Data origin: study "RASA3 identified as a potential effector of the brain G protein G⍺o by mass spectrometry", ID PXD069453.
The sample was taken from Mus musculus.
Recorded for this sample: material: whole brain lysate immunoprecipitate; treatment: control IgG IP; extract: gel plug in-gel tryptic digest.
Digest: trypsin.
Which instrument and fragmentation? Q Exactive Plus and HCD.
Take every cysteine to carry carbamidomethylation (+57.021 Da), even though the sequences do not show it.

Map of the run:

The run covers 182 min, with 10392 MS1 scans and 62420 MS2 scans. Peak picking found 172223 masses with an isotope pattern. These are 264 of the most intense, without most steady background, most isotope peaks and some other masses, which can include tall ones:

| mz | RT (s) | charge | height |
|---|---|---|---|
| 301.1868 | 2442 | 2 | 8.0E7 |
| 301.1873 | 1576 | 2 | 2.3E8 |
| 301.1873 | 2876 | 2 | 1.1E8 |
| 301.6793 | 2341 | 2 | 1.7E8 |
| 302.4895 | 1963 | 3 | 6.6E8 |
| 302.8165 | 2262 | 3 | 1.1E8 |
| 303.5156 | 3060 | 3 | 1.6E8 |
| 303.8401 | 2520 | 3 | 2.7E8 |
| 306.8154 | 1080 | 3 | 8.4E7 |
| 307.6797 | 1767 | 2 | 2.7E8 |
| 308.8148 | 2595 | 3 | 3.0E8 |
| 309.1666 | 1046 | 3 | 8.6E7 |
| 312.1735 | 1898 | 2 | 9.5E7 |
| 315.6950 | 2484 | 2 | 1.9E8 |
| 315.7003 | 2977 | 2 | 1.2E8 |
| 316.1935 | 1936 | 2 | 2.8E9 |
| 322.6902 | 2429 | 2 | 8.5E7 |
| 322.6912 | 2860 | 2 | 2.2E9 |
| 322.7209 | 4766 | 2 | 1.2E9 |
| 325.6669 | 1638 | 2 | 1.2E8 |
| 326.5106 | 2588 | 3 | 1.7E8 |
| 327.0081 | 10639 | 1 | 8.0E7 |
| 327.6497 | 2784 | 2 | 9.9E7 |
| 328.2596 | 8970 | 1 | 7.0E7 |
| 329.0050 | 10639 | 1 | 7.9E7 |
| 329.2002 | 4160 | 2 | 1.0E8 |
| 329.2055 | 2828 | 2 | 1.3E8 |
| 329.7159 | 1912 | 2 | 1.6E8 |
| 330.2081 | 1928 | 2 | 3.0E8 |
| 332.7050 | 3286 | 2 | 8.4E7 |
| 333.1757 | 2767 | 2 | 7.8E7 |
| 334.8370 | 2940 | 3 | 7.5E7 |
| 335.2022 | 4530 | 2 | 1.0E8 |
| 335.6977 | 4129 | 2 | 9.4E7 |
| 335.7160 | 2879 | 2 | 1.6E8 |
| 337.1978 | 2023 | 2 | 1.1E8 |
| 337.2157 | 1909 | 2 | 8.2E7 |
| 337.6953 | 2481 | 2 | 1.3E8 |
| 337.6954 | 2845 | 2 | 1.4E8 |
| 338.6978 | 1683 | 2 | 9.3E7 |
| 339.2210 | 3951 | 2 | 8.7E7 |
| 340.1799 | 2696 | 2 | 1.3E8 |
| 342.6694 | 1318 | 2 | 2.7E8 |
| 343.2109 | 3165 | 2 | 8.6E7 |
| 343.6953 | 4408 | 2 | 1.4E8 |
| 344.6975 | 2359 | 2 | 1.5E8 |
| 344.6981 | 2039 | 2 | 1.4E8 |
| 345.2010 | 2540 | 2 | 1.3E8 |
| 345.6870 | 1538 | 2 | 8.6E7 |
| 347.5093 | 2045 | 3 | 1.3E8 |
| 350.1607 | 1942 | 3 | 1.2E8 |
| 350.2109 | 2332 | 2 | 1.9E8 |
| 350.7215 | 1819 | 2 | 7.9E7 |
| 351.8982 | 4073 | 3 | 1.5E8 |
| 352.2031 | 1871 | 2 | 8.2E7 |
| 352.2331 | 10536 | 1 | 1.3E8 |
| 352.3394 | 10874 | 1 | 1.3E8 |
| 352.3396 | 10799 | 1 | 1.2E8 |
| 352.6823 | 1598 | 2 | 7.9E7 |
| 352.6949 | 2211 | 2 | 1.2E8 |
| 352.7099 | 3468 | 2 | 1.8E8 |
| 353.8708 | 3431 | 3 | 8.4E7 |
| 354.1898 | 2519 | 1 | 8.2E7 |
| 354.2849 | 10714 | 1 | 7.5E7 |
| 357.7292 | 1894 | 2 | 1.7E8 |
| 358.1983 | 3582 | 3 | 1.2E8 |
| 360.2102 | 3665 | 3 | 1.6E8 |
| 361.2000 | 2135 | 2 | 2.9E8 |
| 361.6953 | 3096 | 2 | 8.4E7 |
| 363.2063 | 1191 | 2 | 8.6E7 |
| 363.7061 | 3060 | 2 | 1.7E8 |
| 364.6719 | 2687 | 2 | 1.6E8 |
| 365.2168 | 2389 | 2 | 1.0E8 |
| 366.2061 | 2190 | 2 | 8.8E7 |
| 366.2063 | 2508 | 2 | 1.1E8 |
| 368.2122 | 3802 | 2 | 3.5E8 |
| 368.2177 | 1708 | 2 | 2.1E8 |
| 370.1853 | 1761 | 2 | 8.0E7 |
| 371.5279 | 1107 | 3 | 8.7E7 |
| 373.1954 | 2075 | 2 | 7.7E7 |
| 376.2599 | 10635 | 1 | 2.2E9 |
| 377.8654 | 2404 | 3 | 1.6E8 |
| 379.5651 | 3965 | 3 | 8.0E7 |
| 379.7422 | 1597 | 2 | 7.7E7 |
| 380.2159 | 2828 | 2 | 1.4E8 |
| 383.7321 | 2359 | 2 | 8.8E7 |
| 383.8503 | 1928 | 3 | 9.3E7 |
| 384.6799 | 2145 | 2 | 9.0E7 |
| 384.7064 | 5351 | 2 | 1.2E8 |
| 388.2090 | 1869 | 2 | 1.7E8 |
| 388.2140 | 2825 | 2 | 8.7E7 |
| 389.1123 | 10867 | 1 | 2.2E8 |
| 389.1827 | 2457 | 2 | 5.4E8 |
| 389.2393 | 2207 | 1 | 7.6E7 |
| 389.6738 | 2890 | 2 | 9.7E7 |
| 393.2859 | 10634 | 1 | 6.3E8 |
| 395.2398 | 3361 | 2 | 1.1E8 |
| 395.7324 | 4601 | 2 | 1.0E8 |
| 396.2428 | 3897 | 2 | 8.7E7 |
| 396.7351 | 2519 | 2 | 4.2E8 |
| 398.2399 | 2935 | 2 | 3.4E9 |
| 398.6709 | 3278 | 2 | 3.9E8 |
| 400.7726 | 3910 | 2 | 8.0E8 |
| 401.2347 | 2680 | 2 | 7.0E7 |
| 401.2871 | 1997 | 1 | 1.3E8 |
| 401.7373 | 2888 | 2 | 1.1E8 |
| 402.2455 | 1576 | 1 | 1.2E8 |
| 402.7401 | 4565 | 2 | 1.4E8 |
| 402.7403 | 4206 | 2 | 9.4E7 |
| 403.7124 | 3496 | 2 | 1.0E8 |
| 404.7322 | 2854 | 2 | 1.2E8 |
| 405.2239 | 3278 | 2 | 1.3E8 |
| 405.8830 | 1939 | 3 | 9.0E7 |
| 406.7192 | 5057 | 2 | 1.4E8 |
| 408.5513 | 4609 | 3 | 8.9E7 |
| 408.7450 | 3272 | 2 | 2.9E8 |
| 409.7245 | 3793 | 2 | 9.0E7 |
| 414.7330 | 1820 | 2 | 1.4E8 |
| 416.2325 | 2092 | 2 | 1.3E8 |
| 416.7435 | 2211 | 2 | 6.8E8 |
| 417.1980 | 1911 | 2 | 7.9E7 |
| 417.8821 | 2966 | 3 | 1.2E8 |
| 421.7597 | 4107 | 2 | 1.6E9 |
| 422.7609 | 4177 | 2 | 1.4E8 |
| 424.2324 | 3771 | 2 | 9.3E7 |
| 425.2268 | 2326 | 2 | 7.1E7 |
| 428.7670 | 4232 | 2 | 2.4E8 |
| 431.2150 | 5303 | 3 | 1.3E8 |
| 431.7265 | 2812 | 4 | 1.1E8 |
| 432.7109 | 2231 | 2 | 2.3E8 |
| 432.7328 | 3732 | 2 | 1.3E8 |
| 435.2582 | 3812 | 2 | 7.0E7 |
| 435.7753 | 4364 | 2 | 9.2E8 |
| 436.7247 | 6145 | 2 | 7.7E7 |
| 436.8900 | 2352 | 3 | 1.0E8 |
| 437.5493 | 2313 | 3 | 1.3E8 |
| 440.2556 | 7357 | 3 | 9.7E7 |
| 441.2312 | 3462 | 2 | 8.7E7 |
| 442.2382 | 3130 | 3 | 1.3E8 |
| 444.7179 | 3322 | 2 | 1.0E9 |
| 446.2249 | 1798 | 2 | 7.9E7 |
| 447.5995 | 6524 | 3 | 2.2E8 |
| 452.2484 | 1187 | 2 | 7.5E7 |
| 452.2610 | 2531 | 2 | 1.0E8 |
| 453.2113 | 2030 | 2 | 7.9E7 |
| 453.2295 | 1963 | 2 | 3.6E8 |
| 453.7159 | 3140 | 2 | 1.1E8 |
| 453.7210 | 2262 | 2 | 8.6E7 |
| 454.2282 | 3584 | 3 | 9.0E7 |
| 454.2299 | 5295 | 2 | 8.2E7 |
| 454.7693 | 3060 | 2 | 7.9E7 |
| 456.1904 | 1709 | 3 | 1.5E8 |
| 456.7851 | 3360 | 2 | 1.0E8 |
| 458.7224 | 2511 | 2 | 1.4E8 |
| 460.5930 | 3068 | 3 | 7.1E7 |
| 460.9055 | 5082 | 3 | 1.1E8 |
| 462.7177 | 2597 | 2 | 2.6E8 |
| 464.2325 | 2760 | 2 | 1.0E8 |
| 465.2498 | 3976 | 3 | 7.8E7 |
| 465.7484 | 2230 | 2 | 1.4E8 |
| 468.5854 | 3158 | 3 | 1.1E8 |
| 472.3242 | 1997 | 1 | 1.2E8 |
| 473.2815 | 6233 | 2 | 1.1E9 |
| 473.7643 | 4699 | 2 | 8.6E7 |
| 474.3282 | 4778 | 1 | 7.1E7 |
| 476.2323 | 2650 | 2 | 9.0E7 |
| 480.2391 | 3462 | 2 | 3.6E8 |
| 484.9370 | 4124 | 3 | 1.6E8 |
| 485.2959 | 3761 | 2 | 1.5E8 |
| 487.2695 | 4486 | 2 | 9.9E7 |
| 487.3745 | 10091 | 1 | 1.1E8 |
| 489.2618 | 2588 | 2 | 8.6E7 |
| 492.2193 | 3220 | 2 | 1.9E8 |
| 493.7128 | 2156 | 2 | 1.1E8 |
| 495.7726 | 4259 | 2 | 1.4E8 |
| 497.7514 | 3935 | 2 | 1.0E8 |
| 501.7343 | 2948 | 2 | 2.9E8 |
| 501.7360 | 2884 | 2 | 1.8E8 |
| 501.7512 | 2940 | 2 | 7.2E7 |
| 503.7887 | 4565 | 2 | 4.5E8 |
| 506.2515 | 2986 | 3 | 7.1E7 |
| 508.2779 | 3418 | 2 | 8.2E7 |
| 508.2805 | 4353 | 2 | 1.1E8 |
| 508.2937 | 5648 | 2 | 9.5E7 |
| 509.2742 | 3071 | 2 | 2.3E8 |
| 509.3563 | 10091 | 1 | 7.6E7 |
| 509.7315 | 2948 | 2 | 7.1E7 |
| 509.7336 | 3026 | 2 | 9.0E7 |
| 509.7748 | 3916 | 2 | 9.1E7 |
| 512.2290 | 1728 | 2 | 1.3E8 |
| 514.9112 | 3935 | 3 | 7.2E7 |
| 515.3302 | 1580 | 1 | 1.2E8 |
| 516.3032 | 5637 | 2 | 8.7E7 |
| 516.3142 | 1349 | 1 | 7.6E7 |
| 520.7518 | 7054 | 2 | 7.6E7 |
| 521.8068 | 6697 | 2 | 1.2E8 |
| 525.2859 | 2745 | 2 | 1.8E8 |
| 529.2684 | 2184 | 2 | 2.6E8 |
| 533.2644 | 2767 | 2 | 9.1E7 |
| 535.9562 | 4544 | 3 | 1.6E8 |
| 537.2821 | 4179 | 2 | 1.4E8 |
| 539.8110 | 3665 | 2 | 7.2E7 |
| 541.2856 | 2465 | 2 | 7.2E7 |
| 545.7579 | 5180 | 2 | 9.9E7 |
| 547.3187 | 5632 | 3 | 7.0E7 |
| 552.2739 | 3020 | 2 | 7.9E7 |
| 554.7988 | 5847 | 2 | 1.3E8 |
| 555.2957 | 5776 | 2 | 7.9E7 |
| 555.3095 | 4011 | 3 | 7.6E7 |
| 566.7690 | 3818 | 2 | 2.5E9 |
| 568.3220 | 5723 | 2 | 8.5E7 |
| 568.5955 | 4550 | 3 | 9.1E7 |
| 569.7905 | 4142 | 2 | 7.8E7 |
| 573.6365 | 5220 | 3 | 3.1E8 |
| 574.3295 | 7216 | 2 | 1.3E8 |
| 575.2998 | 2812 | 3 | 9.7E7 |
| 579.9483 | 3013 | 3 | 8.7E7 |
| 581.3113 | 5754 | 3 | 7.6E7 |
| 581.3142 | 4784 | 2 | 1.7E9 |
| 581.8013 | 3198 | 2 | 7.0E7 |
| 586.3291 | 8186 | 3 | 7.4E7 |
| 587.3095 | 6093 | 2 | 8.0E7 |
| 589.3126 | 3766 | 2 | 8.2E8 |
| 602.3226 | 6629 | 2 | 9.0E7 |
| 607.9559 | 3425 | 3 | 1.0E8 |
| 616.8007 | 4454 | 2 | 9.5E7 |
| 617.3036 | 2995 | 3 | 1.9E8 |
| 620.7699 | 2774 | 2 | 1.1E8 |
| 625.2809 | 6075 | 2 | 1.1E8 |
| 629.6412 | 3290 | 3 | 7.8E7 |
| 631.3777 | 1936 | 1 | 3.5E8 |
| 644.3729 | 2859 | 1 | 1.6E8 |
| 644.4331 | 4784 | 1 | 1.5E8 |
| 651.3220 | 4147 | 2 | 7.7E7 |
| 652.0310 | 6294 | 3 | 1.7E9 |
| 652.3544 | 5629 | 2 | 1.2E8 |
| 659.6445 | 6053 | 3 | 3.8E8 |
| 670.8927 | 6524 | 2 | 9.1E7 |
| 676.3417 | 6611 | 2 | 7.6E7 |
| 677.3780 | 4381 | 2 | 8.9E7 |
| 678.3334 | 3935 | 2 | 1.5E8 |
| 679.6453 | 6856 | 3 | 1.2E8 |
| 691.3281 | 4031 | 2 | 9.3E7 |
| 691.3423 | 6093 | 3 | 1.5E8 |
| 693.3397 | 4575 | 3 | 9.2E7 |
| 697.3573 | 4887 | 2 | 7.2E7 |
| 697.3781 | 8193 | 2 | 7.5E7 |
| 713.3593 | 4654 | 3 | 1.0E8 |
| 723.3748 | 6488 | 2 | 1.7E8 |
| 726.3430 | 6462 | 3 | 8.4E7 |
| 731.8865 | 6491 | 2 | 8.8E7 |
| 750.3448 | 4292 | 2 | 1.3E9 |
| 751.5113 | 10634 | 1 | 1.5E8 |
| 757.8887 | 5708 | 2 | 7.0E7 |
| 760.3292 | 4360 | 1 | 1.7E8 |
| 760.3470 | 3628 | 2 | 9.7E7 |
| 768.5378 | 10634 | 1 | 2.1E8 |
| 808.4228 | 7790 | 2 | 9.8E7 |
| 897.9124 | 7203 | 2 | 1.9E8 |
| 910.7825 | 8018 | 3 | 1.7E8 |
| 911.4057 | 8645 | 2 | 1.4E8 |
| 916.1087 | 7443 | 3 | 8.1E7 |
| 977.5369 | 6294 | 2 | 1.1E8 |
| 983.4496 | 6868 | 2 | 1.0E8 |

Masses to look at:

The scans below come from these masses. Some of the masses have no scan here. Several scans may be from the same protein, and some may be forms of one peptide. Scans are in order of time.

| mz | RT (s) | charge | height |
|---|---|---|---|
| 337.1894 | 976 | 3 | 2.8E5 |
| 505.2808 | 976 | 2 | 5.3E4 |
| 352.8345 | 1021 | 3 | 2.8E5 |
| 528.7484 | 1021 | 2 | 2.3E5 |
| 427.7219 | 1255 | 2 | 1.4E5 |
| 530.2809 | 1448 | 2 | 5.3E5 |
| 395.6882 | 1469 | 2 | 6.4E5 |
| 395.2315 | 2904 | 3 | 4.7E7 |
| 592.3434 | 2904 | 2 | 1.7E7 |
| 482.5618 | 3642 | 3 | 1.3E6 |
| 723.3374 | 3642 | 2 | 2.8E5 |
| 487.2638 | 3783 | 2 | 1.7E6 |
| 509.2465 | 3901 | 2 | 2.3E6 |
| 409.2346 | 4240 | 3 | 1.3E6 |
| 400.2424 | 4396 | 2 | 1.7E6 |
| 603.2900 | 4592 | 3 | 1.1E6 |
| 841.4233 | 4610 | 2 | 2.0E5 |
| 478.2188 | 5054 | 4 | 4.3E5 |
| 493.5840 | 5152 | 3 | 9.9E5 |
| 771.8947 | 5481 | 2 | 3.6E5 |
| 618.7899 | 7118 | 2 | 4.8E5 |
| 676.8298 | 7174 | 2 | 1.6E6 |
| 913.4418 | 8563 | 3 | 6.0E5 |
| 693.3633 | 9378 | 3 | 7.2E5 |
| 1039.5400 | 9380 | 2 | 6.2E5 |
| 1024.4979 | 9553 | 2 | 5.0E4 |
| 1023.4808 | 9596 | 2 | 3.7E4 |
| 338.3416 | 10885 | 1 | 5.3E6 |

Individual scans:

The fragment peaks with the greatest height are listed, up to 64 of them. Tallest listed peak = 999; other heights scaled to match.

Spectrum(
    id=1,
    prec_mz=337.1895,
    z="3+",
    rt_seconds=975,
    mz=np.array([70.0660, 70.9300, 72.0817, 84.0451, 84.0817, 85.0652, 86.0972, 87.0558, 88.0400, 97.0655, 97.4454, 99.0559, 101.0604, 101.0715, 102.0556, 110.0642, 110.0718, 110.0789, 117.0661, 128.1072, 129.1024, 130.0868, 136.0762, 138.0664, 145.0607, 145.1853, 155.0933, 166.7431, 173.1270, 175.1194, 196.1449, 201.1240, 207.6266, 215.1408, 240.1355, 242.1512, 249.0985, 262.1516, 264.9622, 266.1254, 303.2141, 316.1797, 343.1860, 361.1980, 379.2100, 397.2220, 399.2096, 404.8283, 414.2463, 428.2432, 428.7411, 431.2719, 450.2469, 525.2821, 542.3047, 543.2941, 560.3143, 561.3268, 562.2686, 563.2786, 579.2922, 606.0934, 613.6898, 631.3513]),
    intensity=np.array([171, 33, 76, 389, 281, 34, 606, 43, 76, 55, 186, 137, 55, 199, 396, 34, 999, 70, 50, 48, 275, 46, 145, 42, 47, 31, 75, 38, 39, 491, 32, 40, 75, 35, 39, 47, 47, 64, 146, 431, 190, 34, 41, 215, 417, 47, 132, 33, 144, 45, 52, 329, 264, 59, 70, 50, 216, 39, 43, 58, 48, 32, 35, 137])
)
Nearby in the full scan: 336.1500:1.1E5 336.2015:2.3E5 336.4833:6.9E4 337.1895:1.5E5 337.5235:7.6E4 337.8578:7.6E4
Potential peptides: {"HQLAEQKR": "99%"}
Annotated peaks: 84.05 imm E-H2O | 84.08 imm K-NH3 | 86.10 imm L/I | 101.07 imm Q | 102.06 imm E | 110.07 imm H | 175.12 y1 | 207.63 y3-NH3++ | 242.15 QL internal | 249.10 b2-NH3 | 266.13 b2 | 303.21 y2 | 316.18 y5++ | 361.20 b3-H2O | 379.21 b3 | 414.25 y3-NH3 | 428.24 y7-NH3++ | 431.27 y3 | 450.25 b4 | 542.30 y4-H2O | 543.29 y4-NH3 | 560.31 y4 | 562.27 b5-NH3 | 579.29 b5 | 631.35 y5

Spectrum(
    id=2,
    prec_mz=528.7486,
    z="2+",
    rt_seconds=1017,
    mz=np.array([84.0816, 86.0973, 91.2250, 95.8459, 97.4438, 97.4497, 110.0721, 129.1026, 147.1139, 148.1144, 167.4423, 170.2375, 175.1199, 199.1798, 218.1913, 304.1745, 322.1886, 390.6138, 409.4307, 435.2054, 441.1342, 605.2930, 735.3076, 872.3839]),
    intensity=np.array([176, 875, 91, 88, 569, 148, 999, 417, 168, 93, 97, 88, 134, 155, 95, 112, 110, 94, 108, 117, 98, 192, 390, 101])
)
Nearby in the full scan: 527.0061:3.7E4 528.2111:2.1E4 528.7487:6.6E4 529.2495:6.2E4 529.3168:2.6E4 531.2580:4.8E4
Potential peptides: {"ALHNADCQK": "95%"}
Annotated peaks: 84.08 imm K-NH3 | 86.10 imm L/I | 110.07 imm H | 129.10 y1-H2O | 147.11 y1 | 304.17 b3-H2O | 322.19 b3 | 435.21 y3 | 735.31 y6 | 872.38 y7

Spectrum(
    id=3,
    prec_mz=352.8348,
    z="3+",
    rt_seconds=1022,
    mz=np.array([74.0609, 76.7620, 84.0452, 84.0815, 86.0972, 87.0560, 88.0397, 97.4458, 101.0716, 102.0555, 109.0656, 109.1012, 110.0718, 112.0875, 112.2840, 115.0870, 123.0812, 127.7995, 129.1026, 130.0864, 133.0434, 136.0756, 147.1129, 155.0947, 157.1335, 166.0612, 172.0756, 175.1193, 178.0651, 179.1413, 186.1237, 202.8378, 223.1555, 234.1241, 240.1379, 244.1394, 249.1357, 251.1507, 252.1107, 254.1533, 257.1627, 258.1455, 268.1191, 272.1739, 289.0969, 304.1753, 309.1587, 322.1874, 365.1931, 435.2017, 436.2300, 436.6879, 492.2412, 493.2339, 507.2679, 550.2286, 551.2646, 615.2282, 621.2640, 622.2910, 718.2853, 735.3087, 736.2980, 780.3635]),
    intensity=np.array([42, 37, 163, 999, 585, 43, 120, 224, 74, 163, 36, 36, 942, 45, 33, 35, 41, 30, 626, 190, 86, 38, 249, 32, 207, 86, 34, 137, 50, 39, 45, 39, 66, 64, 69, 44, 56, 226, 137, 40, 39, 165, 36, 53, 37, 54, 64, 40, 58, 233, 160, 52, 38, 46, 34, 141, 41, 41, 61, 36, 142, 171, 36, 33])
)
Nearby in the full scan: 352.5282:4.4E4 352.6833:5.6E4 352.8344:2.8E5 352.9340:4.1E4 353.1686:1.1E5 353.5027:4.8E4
The same neutral mass as scan 2, in a different charge state and at about the same time. The peaks in common include that scan's b3, y1, y3 and y6.
Potential peptides: {"ALHNADCQK": "99%"}
Annotated peaks: 74.06 y1++ | 84.05 imm Q-NH3 | 84.08 imm K-NH3 | 86.10 imm L/I | 87.06 imm N | 88.04 imm D | 101.07 imm Q | 110.07 imm H | 129.10 y1-H2O | 130.09 y1-NH3 | 133.04 imm C(cam) | 147.11 y1 | 157.13 a2 | 223.16 LH-CO internal | 251.15 LH internal | 252.11 HN internal | 257.16 y2-H2O | 258.15 y2-NH3 | 289.10 CQ internal | 304.18 b3-H2O | 322.19 b3 | 365.19 LHN internal | 435.20 y3 | 436.23 b4 | 436.69 y7++ | 493.23 y8++ | 507.27 b5 | 550.23 y4 | 621.26 y5 | 622.29 b6 | 718.29 y6-NH3 | 735.31 y6

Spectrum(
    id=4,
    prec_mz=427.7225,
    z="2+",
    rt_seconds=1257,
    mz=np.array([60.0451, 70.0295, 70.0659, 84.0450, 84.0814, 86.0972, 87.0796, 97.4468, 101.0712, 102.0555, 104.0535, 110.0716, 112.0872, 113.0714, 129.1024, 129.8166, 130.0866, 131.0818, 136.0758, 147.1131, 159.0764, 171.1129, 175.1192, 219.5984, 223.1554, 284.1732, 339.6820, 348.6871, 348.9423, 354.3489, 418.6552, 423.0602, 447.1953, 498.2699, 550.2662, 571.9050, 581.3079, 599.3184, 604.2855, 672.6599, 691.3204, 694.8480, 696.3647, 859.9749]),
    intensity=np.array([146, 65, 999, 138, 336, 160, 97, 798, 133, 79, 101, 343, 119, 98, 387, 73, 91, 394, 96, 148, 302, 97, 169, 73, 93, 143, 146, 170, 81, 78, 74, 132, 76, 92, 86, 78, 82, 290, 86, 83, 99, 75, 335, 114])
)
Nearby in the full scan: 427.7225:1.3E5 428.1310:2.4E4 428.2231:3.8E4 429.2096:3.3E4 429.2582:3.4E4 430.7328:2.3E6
Potential peptides: {"ASPTDVHK": "99%"}
Annotated peaks: 60.05 imm S | 70.07 imm P | 84.08 imm K-NH3 | 110.07 imm H | 129.10 y1-H2O | 130.09 y1-NH3 | 131.08 a2 | 147.11 y1 | 159.08 b2 | 284.17 y2 | 339.68 y6-H2O++ | 348.69 y6++ | 498.27 y4 | 550.27 PTDVH internal | 581.31 y5-H2O | 599.32 y5 | 696.36 y6

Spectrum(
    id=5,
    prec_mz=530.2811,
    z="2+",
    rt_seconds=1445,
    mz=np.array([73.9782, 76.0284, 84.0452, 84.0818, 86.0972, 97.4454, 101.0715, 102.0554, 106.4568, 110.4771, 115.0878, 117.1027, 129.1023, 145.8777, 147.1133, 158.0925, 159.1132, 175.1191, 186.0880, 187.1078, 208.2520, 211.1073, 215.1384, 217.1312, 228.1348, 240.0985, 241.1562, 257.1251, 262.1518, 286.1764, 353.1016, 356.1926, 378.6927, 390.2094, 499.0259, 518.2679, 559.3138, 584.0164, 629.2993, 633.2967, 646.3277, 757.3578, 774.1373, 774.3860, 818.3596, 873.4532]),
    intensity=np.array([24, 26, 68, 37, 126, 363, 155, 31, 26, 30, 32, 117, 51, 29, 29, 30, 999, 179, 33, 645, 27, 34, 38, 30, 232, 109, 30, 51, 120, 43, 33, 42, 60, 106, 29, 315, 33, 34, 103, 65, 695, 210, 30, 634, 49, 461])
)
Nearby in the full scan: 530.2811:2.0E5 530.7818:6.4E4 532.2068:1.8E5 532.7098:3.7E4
Potential peptides: {"SVVQQQQSR": "99%"}
Annotated peaks: 84.05 imm Q-NH3 | 101.07 imm Q | 158.09 y1-NH3 | 159.11 a2 | 175.12 y1 | 187.11 b2 | 228.13 VQ internal | 257.13 QQ internal | 262.15 y2 | 286.18 b3 | 356.19 VQQ internal | 378.69 y6-H2O++ | 390.21 y3 | 518.27 y4 | 629.30 y5-NH3 | 646.33 y5 | 757.36 y6-NH3 | 774.39 y6 | 873.45 y7

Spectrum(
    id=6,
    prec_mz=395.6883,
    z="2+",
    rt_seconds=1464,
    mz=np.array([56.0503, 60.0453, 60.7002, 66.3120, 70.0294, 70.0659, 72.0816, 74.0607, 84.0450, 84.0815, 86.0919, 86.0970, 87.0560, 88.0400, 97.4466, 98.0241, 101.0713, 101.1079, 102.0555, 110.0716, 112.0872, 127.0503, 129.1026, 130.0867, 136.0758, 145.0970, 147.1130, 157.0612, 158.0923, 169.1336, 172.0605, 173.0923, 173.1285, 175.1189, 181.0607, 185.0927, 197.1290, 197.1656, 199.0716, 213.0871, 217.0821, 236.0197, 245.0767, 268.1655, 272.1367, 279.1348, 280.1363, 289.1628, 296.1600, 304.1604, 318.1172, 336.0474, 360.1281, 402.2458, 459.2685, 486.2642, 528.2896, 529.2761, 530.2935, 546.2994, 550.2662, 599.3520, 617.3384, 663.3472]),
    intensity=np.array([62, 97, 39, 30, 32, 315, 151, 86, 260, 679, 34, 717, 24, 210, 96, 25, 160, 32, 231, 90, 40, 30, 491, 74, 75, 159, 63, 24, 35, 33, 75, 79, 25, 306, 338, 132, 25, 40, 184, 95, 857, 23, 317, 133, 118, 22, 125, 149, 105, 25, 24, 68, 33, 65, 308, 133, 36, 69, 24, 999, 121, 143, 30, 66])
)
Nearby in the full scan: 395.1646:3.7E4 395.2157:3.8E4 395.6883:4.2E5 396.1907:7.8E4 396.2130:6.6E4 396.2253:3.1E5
Potential peptides: {"DESGLNR": "85%", "other": "15%"}
Annotated peaks: 60.05 imm S | 84.05 imm E-H2O | 86.10 imm L/I | 87.06 imm N | 88.04 a1 | 102.06 imm E | 112.09 imm R-NH3 | 158.09 y1-NH3 | 175.12 y1 | 217.08 a2 | 245.08 b2 | 272.14 y2-NH3 | 289.16 y2 | 402.25 y3 | 459.27 y4 | 528.29 y5-H2O | 529.28 y5-NH3 | 546.30 y5

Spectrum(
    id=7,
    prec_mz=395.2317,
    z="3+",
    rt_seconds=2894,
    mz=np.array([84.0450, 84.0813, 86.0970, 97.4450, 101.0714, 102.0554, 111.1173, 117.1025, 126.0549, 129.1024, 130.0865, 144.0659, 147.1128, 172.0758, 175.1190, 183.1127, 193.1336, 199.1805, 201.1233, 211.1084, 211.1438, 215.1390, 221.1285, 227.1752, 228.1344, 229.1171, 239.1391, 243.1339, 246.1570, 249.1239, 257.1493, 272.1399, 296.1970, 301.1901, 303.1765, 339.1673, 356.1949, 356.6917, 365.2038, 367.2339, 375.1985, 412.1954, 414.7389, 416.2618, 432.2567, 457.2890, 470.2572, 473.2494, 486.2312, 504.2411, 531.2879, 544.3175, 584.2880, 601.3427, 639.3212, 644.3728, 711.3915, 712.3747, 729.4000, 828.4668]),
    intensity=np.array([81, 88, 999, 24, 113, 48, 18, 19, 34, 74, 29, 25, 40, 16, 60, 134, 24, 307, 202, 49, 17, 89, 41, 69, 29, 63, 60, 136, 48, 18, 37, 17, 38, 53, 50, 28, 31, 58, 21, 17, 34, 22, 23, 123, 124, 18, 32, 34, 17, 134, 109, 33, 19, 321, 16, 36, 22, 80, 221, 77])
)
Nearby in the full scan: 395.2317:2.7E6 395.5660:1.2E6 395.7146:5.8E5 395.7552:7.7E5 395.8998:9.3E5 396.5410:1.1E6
Potential peptides: {"LLEVQGSRPGK": "99%"}
Annotated peaks: 84.05 imm E-H2O | 84.08 imm K-NH3 | 86.10 imm L/I | 101.07 imm Q | 102.06 imm E | 129.10 y1-H2O | 130.09 y1-NH3 | 147.11 y1 | 199.18 a2 | 201.12 EV-CO internal | 211.11 EV-H2O internal | 215.14 LE-CO internal | 227.18 b2 | 228.13 VQ internal | 229.12 EV internal | 243.13 LE internal | 301.19 y3 | 356.19 y7-H2O++ | 356.69 y7-NH3++ | 365.20 y7++ | 414.74 y8++ | 457.29 y4 | 470.26 y9-H2O++ | 544.32 y5 | 601.34 y6 | 711.39 y7-H2O | 712.37 y7-NH3 | 729.40 y7 | 828.47 y8

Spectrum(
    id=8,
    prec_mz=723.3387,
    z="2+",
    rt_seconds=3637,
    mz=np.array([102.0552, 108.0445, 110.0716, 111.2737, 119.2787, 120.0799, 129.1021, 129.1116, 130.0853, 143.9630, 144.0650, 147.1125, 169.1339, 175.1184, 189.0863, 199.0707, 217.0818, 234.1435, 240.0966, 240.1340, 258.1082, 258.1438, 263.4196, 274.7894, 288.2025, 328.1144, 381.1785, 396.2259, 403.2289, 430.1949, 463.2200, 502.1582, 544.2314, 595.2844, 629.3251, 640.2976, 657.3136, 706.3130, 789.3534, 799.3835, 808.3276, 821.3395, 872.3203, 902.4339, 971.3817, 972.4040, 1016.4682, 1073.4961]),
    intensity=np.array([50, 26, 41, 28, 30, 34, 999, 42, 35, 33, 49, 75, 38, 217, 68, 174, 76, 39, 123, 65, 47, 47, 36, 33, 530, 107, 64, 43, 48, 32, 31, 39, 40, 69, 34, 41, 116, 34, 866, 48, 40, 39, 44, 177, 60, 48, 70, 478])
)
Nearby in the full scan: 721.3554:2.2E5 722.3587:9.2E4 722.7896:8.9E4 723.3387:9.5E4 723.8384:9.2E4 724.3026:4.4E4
Potential peptides: {"DEKGNLPCEDLR": "99%"}
Annotated peaks: 102.06 imm E | 129.11 imm R | 175.12 y1 | 217.08 a2 | 240.13 EK-H2O internal | 258.14 EK internal | 288.20 y2 | 403.23 y3 | 430.19 b4 | 502.16 PCED internal | 544.23 b5 | 629.33 a6 | 640.30 b6-NH3 | 657.31 b6 | 789.35 y6 | 902.43 y7 | 1016.47 y8 | 1073.50 y9

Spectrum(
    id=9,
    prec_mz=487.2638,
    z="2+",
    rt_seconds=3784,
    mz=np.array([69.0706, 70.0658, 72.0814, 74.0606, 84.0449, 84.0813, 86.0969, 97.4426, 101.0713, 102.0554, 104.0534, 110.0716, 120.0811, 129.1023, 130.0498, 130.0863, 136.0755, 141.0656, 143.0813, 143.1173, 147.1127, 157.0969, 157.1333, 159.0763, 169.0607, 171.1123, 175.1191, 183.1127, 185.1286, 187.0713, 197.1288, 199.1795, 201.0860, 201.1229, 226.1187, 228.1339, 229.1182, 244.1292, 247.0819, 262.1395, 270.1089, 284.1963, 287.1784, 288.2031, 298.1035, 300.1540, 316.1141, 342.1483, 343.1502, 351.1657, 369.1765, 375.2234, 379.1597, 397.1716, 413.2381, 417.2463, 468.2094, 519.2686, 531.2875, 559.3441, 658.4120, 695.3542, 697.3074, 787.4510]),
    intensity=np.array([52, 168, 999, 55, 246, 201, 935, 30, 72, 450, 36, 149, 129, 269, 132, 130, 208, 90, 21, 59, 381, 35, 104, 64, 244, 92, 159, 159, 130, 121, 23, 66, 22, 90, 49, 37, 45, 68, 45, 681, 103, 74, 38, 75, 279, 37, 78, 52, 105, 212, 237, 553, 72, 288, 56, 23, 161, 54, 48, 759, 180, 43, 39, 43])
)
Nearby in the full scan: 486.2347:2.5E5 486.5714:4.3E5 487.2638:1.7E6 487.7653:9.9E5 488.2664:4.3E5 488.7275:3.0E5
Potential peptides: {"EGEVAIIDK": "99%"}
Annotated peaks: 72.08 imm V | 84.04 imm E-H2O | 84.08 imm K-NH3 | 86.10 imm L/I | 102.06 a1 | 129.10 y1-H2O | 130.09 y1-NH3 | 143.12 VA-CO internal | 147.11 y1 | 157.13 AI-CO internal | 159.08 a2 | 169.06 b2-H2O | 171.11 VA internal | 185.13 AI internal | 187.07 b2 | 201.12 EV-CO internal | 229.12 EV internal | 244.13 y2-H2O | 262.14 y2 | 284.20 VAI internal | 298.10 b3-H2O | 300.15 EVA internal | 316.11 b3 | 375.22 y3 | 397.17 b4-H2O | 413.24 EVAI internal | 468.21 b5-H2O | 559.34 y5 | 658.41 y6 | 787.45 y7

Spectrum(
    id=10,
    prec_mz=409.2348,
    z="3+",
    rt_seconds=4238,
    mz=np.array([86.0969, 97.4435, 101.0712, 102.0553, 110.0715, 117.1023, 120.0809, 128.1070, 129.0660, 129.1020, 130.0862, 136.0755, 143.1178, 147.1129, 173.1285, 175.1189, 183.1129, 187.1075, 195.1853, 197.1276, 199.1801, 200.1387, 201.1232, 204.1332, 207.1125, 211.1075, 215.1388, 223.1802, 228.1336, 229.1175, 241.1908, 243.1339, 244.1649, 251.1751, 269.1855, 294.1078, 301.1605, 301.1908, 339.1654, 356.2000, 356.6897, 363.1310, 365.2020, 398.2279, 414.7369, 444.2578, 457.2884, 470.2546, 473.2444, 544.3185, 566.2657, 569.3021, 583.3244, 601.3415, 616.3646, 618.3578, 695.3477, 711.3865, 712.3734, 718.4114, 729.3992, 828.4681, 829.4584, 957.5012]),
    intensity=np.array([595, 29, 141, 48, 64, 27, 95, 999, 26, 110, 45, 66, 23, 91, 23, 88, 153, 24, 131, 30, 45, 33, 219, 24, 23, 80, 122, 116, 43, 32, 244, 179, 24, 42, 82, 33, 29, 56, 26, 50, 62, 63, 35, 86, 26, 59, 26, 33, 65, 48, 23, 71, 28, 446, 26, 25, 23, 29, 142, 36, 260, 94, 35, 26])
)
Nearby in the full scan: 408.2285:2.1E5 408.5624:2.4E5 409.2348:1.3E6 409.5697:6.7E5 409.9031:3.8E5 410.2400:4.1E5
Against scan 7, this peptide measures about 42.01 Da heavier. Shared peaks include scan 7's y1, y4, y5, y6, y7, y7++, y8 and y8++. Shifted by that mass: that scan's b2 to 269.19.
Potential peptides: {"[Acetyl]-LLEVQGSRPGK": "85%", "other": "15%"}
Annotated peaks: 86.10 imm L/I | 101.07 imm Q | 102.06 imm E | 128.11 a1 | 129.10 y1-H2O | 130.09 y1-NH3 | 147.11 y1 | 187.11 y2-NH3 | 200.14 VQ-CO internal | 201.12 EV-CO internal | 204.13 y2 | 211.11 EV-H2O internal | 215.14 LE-CO internal | 228.13 VQ internal | 229.12 EV internal | 241.19 a2 | 243.13 LE internal | 251.18 b2-H2O | 269.19 b2 | 301.16 GSR internal | 356.20 y7-H2O++ | 356.69 y7-NH3++ | 365.20 y7++ | 398.23 b3 | 414.74 y8++ | 457.29 y4 | 470.25 y9-H2O++ | 544.32 y5 | 583.32 y6-H2O | 601.34 y6 | 711.39 y7-H2O | 712.37 y7-NH3 | 729.40 y7 | 828.47 y8 | 957.50 y9

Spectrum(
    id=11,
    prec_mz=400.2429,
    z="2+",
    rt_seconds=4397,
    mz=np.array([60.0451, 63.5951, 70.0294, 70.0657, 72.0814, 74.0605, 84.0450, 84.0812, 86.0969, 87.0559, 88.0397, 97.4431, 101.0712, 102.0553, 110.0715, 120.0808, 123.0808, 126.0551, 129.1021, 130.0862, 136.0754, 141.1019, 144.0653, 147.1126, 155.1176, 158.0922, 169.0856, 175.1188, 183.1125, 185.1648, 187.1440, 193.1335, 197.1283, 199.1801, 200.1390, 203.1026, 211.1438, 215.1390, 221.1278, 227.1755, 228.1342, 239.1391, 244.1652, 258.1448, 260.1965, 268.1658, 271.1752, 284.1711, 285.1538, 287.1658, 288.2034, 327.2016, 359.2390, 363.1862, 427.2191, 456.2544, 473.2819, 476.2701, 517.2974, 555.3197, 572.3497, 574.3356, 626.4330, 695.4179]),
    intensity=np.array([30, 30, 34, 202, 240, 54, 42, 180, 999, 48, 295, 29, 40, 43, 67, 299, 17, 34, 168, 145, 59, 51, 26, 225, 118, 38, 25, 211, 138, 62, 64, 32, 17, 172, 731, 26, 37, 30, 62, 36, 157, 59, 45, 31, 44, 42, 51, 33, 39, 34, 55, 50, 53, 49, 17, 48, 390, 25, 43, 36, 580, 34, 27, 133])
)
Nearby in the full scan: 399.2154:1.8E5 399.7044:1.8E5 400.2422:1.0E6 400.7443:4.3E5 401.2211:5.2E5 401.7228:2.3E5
Potential peptides: {"NLVNALR": "99%"}
Annotated peaks: 72.08 imm V | 86.10 imm L/I | 87.06 a1 | 158.09 y1-NH3 | 175.12 y1 | 200.14 a2 | 228.13 b2 | 271.18 y2-NH3 | 285.15 VNA internal | 288.20 y2 | 327.20 b3 | 359.24 y3 | 456.25 y4-NH3 | 473.28 y4 | 555.32 y5-NH3 | 572.35 y5

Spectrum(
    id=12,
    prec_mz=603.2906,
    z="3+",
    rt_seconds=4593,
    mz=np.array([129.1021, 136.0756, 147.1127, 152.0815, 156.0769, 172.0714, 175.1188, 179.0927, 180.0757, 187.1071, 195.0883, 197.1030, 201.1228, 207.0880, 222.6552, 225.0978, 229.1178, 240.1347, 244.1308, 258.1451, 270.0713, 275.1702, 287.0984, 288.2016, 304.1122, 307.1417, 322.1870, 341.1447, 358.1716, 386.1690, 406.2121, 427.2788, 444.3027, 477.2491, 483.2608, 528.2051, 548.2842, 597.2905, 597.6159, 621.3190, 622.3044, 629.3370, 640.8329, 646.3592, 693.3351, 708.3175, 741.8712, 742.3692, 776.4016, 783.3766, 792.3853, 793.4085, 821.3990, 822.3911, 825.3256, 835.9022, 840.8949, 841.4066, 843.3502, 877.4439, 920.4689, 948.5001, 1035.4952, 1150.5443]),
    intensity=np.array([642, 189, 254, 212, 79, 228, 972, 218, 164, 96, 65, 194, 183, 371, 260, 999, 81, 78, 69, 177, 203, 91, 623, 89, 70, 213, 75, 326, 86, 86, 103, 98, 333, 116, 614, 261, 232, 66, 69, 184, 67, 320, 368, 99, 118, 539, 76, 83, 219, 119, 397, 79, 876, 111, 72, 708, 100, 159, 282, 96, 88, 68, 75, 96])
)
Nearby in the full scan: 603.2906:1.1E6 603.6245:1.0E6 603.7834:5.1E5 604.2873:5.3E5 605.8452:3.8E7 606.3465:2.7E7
Potential peptides: {"HSTSDLSDATFSDIRR": "99%"}
Annotated peaks: 175.12 y1 | 197.10 a2 | 201.12 LS internal | 207.09 b2-H2O | 222.66 y3++ | 225.10 b2 | 229.12 DL internal | 304.11 TSD internal | 427.28 y3-NH3 | 444.30 y3 | 483.26 y8++ | 528.21 b5 | 597.29 prec-H2O+++ | 597.62 prec-NH3+++ | 629.34 y5-NH3 | 640.83 y11++ | 646.36 y5 | 776.40 y6-NH3 | 783.38 y14-H2O++ | 792.39 y14++ | 835.90 y15++ | 843.35 b8 | 877.44 y7-NH3 | 1150.54 y10-NH3

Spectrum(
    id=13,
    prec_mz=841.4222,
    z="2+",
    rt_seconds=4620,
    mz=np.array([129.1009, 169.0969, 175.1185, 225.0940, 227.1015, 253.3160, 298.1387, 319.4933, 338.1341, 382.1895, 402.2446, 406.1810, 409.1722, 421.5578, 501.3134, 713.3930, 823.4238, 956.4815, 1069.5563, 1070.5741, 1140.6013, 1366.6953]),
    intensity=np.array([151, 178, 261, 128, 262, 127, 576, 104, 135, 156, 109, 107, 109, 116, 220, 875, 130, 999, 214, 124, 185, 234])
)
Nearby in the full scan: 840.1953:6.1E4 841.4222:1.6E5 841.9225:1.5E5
Potential peptides: {"VSEPEAIDQPDVVQR": "99%"}
Annotated peaks: 169.10 b2-H2O | 175.12 y1 | 227.10 EP internal | 298.14 b3-H2O | 402.24 y3 | 501.31 y4 | 713.39 y6 | 956.48 y8 | 1069.56 y9 | 1140.60 y10 | 1366.70 y12

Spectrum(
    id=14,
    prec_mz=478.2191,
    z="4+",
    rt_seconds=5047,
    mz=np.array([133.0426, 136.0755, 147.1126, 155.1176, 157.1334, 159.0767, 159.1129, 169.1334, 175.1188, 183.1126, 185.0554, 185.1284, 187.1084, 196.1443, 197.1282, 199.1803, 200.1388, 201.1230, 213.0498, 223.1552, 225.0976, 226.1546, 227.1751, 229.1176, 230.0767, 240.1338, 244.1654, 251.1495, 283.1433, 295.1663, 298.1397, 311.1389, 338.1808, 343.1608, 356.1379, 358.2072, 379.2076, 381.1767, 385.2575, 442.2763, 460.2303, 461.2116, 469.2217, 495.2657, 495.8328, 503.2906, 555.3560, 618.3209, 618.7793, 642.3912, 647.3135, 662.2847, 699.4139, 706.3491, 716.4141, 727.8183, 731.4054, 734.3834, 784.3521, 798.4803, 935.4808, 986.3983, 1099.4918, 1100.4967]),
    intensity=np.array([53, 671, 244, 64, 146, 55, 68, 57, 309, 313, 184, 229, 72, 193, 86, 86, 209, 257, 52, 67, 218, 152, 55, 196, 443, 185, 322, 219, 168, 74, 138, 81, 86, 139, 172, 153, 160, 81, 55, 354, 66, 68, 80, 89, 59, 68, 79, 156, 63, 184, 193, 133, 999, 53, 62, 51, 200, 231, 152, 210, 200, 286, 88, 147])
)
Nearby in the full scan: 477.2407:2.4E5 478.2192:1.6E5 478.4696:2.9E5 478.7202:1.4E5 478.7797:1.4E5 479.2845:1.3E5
Potential peptides: {"LDNLMSHLSDCEHNPK": "99%"}
Annotated peaks: 133.04 imm C(cam) | 147.11 y1 | 201.12 a2 | 226.15 y2-H2O | 229.12 b2 | 244.17 y2 | 338.18 SHL internal | 343.16 b3 | 356.14 MSH internal | 358.21 y3 | 469.22 LMSH internal | 495.27 y4 | 618.78 y10++ | 662.28 y11++ | 727.82 y12++ | 986.40 y8 | 1099.49 y9

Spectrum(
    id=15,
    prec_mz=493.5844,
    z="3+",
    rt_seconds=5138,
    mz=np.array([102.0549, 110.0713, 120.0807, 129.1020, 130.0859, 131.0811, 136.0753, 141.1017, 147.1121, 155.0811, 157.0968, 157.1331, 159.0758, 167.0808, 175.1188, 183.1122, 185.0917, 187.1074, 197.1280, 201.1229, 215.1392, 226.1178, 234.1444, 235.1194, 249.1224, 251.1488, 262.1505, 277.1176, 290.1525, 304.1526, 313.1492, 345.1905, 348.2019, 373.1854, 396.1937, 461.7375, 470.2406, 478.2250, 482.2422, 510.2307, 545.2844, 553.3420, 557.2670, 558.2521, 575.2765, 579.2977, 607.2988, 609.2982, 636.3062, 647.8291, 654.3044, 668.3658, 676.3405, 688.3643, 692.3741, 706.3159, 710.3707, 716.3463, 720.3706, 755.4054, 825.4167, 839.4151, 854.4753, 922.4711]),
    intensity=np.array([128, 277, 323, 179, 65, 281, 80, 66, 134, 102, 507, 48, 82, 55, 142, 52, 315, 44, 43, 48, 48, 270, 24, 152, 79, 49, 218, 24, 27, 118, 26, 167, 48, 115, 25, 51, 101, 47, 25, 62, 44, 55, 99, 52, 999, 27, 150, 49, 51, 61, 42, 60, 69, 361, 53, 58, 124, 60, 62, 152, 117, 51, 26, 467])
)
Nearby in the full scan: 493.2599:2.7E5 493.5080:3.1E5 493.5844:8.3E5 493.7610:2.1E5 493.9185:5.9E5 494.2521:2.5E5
Potential peptides: {"PSPGAFPHLPSESR": "99%"}
Annotated peaks: 102.05 imm E | 110.07 imm H | 120.08 imm F | 155.08 PG internal | 157.10 a2 | 167.08 b2-H2O | 175.12 y1 | 185.09 b2 | 226.12 PGA internal | 235.12 PH internal | 251.15 HL internal | 262.15 y2 | 313.15 SPGA internal | 348.20 PHL internal | 373.19 y3-H2O | 396.19 b8++ | 461.74 y8++ | 470.24 PGAFP internal | 478.23 y4 | 557.27 b6 | 558.25 y5-NH3 | 575.28 y5 | 607.30 PGAFPH internal | 609.30 b12++ | 636.31 b7-H2O | 647.83 y12++ | 688.36 y6 | 825.42 y7 | 922.47 y8

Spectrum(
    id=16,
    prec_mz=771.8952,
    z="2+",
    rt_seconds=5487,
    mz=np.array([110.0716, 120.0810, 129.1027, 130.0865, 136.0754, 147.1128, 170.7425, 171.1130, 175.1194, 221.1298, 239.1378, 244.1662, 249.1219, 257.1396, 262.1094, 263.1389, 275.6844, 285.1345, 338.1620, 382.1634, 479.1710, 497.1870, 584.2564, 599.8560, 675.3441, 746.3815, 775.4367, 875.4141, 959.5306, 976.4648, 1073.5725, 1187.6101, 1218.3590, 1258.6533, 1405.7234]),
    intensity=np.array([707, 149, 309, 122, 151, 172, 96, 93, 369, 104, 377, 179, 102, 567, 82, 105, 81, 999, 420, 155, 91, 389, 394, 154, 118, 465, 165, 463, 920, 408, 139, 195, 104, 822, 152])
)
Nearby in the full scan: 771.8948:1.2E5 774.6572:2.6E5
Potential peptides: {"HFANNPSPAALTFR": "99%"}
Annotated peaks: 110.07 imm H | 120.08 imm F | 175.12 y1 | 221.13 TF-CO internal | 249.12 TF internal | 257.14 a2 | 285.13 b2 | 338.16 b3-H2O | 584.26 b5 | 959.53 y9 | 1073.57 y10 | 1187.61 y11 | 1258.65 y12 | 1405.72 y13

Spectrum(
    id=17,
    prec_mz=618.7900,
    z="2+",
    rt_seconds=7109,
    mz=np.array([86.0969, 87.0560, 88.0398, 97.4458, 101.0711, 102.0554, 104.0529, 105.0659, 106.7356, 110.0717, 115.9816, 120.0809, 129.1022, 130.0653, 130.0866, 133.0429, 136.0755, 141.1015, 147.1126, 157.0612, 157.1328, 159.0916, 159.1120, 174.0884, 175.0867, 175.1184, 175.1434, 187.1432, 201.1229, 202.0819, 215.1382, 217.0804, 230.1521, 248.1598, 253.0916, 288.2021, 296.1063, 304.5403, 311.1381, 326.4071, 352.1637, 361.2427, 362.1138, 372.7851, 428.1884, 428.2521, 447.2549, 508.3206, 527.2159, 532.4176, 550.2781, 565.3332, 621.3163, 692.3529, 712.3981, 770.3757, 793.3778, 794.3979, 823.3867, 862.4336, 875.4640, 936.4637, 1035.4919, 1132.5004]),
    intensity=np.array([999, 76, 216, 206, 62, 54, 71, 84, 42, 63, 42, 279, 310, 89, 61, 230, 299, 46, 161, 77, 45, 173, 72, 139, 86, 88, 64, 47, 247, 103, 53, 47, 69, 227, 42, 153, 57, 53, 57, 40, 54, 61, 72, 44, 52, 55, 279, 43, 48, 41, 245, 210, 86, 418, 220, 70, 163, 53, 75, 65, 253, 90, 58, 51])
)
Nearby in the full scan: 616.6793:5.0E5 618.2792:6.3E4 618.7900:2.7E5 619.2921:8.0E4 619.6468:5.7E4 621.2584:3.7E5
Potential peptides: {"NSCYFGFITK": "99%"}
Annotated peaks: 86.10 imm L/I | 87.06 a1 | 120.08 imm F | 129.10 y1-H2O | 130.09 y1-NH3 | 133.04 imm C(cam) | 136.08 imm Y | 147.11 y1 | 174.09 a2 | 187.14 IT-CO internal | 202.08 b2 | 215.14 IT internal | 230.15 y2-H2O | 248.16 y2 | 311.14 YF internal | 352.16 FGF internal | 361.24 y3 | 362.11 b3 | 565.33 y5 | 712.40 y6 | 875.46 y7 | 1035.49 y8

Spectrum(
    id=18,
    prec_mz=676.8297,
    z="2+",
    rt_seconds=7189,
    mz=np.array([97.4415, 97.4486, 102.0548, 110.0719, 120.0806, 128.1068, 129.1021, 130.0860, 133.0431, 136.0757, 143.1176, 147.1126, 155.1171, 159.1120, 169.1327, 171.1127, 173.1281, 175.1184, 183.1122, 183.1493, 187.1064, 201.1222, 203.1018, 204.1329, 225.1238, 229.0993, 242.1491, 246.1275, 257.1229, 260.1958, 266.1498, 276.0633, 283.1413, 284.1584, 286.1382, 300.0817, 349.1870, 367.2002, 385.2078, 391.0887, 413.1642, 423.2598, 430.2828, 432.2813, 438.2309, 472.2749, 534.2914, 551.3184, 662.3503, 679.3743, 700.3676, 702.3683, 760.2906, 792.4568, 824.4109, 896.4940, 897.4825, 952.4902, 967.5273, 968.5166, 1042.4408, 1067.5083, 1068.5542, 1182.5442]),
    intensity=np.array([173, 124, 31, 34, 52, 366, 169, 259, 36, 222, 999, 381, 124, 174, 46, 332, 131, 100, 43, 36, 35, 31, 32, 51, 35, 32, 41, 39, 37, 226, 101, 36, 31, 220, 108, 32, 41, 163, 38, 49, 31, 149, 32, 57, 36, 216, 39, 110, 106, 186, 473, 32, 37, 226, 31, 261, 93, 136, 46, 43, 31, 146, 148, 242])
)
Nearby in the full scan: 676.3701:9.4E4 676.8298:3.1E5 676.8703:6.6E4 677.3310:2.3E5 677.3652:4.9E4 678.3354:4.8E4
Potential peptides: {"GLDDCLQQYIK": "99%"}
Annotated peaks: 129.10 y1-H2O | 130.09 y1-NH3 | 133.04 imm C(cam) | 136.08 imm Y | 143.12 a2 | 147.11 y1 | 171.11 b2 | 242.15 LQ internal | 257.12 QQ internal | 260.20 y2 | 276.06 DC internal | 286.14 b3 | 391.09 DDC internal | 423.26 y3 | 534.29 y4-NH3 | 551.32 y4 | 662.35 y5-NH3 | 679.37 y5 | 792.46 y6 | 952.49 y7 | 1067.51 y8 | 1182.54 y9

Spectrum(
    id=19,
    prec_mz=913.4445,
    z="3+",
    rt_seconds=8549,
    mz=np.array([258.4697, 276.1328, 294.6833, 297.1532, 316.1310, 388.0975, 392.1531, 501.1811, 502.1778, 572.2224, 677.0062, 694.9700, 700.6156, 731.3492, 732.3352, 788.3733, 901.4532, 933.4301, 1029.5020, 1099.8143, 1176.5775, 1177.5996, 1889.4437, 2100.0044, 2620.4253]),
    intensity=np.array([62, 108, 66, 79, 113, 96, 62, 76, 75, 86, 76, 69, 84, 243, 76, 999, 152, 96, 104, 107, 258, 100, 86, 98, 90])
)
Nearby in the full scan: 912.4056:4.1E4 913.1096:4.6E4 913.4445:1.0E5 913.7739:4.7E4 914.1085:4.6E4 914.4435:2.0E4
Potential peptides: none found

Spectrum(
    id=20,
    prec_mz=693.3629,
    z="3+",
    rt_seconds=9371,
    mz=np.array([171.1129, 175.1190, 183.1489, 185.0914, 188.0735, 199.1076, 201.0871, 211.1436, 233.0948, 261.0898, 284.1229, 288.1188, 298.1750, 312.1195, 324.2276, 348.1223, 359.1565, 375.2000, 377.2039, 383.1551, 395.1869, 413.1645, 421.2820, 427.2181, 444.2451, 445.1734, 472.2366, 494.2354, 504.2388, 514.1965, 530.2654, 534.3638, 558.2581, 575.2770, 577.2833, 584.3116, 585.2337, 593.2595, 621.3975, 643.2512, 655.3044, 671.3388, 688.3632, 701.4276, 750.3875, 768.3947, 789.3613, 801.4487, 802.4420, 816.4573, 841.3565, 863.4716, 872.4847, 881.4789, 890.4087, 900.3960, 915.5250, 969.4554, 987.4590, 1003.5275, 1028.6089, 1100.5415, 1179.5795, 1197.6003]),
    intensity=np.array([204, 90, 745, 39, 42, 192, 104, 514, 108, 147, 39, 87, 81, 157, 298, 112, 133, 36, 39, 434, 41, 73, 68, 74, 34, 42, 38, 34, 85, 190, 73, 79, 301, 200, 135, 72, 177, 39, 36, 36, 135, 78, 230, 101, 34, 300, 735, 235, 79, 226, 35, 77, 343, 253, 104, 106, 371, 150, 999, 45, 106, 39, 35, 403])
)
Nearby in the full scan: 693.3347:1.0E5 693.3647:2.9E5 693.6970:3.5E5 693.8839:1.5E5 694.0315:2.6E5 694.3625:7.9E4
Potential peptides: {"MESPIPILPLPTPDAETEK": "99%"}
Annotated peaks: 233.09 a2 | 261.09 b2 | 284.12 PDA internal | 298.18 SPI internal | 324.23 IPI internal | 348.12 b3 | 377.20 y3 | 395.19 y7++ | 413.16 PDAE internal | 421.28 PIPI internal | 427.22 ESPI internal | 445.17 b4 | 494.24 y9++ | 530.27 a5 | 534.36 PIPIL internal | 558.26 b5 | 577.28 y5 | 643.25 PDAETE internal | 655.30 b6 | 750.39 b7-H2O | 768.39 b7 | 789.36 y7 | 863.47 b8-H2O | 881.48 b8 | 890.41 y8 | 969.46 y9-H2O | 987.46 y9 | 1100.54 y10 | 1179.58 y11-H2O | 1197.60 y11
Probably mixed in: TGEAIVDAALSALR, charge 2, m/z 693.88; its peaks: 175.12 y1 | 288.12 b3 | 359.16 b4 | 472.24 b5 | 701.43 y7 | 816.46 y8 | 915.53 y9 | 1028.61 y10

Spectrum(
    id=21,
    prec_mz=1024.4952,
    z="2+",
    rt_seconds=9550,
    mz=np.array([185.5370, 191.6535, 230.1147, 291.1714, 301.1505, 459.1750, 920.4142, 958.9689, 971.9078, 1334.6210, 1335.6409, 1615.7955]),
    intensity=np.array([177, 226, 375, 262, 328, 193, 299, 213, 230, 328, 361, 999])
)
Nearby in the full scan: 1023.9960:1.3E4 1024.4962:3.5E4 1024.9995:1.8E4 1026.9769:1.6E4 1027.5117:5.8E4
Potential peptides: {"QTAMPAISVLDLMQDEER via the M+1 peak": "90%"}
Annotated peaks: 230.11 b2 | 301.15 b3 | 920.41 y7 | 1334.62 y11 | 1615.80 y14

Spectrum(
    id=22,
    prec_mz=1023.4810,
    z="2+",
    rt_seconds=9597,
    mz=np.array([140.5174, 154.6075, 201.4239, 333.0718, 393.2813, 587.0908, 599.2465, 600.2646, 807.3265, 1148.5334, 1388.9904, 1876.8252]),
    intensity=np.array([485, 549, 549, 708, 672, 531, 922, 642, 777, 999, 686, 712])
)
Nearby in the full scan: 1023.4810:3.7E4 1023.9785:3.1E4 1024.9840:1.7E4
Potential peptides: {"[Gln->pyro-Glu]-QTAM[Oxidation]PAISVLDLMQDEER": "60%", "other": "40%"}
Annotated peaks: 599.25 b6 | 807.33 y6 | 1148.53 y9

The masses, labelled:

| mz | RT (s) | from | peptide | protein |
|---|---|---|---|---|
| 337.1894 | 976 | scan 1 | HQLAEQKR | Rnf41 |
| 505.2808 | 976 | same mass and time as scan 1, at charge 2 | HQLAEQKR | Rnf41 |
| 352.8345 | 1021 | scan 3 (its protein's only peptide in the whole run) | ALHNADCQK | Ptn (rests on one peptide) |
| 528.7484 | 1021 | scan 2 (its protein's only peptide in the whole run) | ALHNADCQK | Ptn (rests on one peptide) |
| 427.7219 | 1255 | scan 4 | ASPTDVHK | Ppp1r18 |
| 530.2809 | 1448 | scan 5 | SVVQQQQSR | Rnf41 |
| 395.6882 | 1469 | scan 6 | DESGLNR | Septin5 (or a close relative) |
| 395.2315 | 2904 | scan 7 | LLEVQGSRPGK | Ppp1ca |
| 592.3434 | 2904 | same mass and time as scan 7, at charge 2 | LLEVQGSRPGK | Ppp1ca |
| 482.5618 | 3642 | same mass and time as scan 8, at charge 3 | DEKGNLPCEDLR | Cnksr2 |
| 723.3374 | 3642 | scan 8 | DEKGNLPCEDLR | Cnksr2 |
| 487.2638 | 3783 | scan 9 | EGEVAIIDK | Cnksr2 |
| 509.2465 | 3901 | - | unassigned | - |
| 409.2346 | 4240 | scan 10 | [Acetyl]-LLEVQGSRPGK | Ppp1ca |
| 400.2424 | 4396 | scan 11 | NLVNALR | Cnksr2 |
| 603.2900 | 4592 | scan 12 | HSTSDLSDATFSDIRR | Arhgap23 |
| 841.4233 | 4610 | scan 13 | VSEPEAIDQPDVVQR | Arfgef3 |
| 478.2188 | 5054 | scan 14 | LDNLMSHLSDCEHNPK | Rnf41 |
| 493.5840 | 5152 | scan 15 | PSPGAFPHLPSESR | Arhgap23 |
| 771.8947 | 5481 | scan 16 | HFANNPSPAALTFR | Sgip1 |
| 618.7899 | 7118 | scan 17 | NSCYFGFITK | Mapk8ip2 |
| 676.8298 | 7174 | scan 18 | GLDDCLQQYIK | Cnksr2 |
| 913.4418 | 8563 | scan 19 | unassigned | - |
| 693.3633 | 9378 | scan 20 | MESPIPILPLPTPDAETEK | Septin5 |
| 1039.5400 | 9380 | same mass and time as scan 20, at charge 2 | MESPIPILPLPTPDAETEK | Septin5 |
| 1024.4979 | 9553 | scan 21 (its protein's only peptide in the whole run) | QTAMPAISVLDLMQDEER via the M+1 peak | Afdn (rests on one peptide) |
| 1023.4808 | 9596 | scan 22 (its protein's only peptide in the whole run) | [Gln->pyro-Glu]-QTAM[Oxidation]PAISVLDLMQDEER (uncertain) | Afdn, if the peptide is right (rests on one peptide) |
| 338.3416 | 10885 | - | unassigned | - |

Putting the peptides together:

- Scans 1, 5 and 14: 3 peptides of E3 ubiquitin-protein ligase NRDP1 (Rnf41, Q8BH75). These scans cover residues 96-111, 140-148 and 161-168 of its 317 residues.
- Scans 6 and 20: 2 peptides of Septin-5 (Septin5, Q9Z2Q6). These scans cover residues 139-145 and 325-343 of its 369 residues. 1 of the peptides could also come from a close relative.
- Scans 8, 9, 11 and 18: 4 peptides of Connector enhancer of kinase suppressor of ras 2 (Cnksr2, Q80YA9). These scans cover residues 22-32, 277-283, 365-376 and 964-972 of its 1032 residues.
- Scans 12 and 15: 2 peptides of Rho GTPase-activating protein 23 (Arhgap23, Q69ZH9). These scans cover residues 252-265 and 672-687 of its 1483 residues.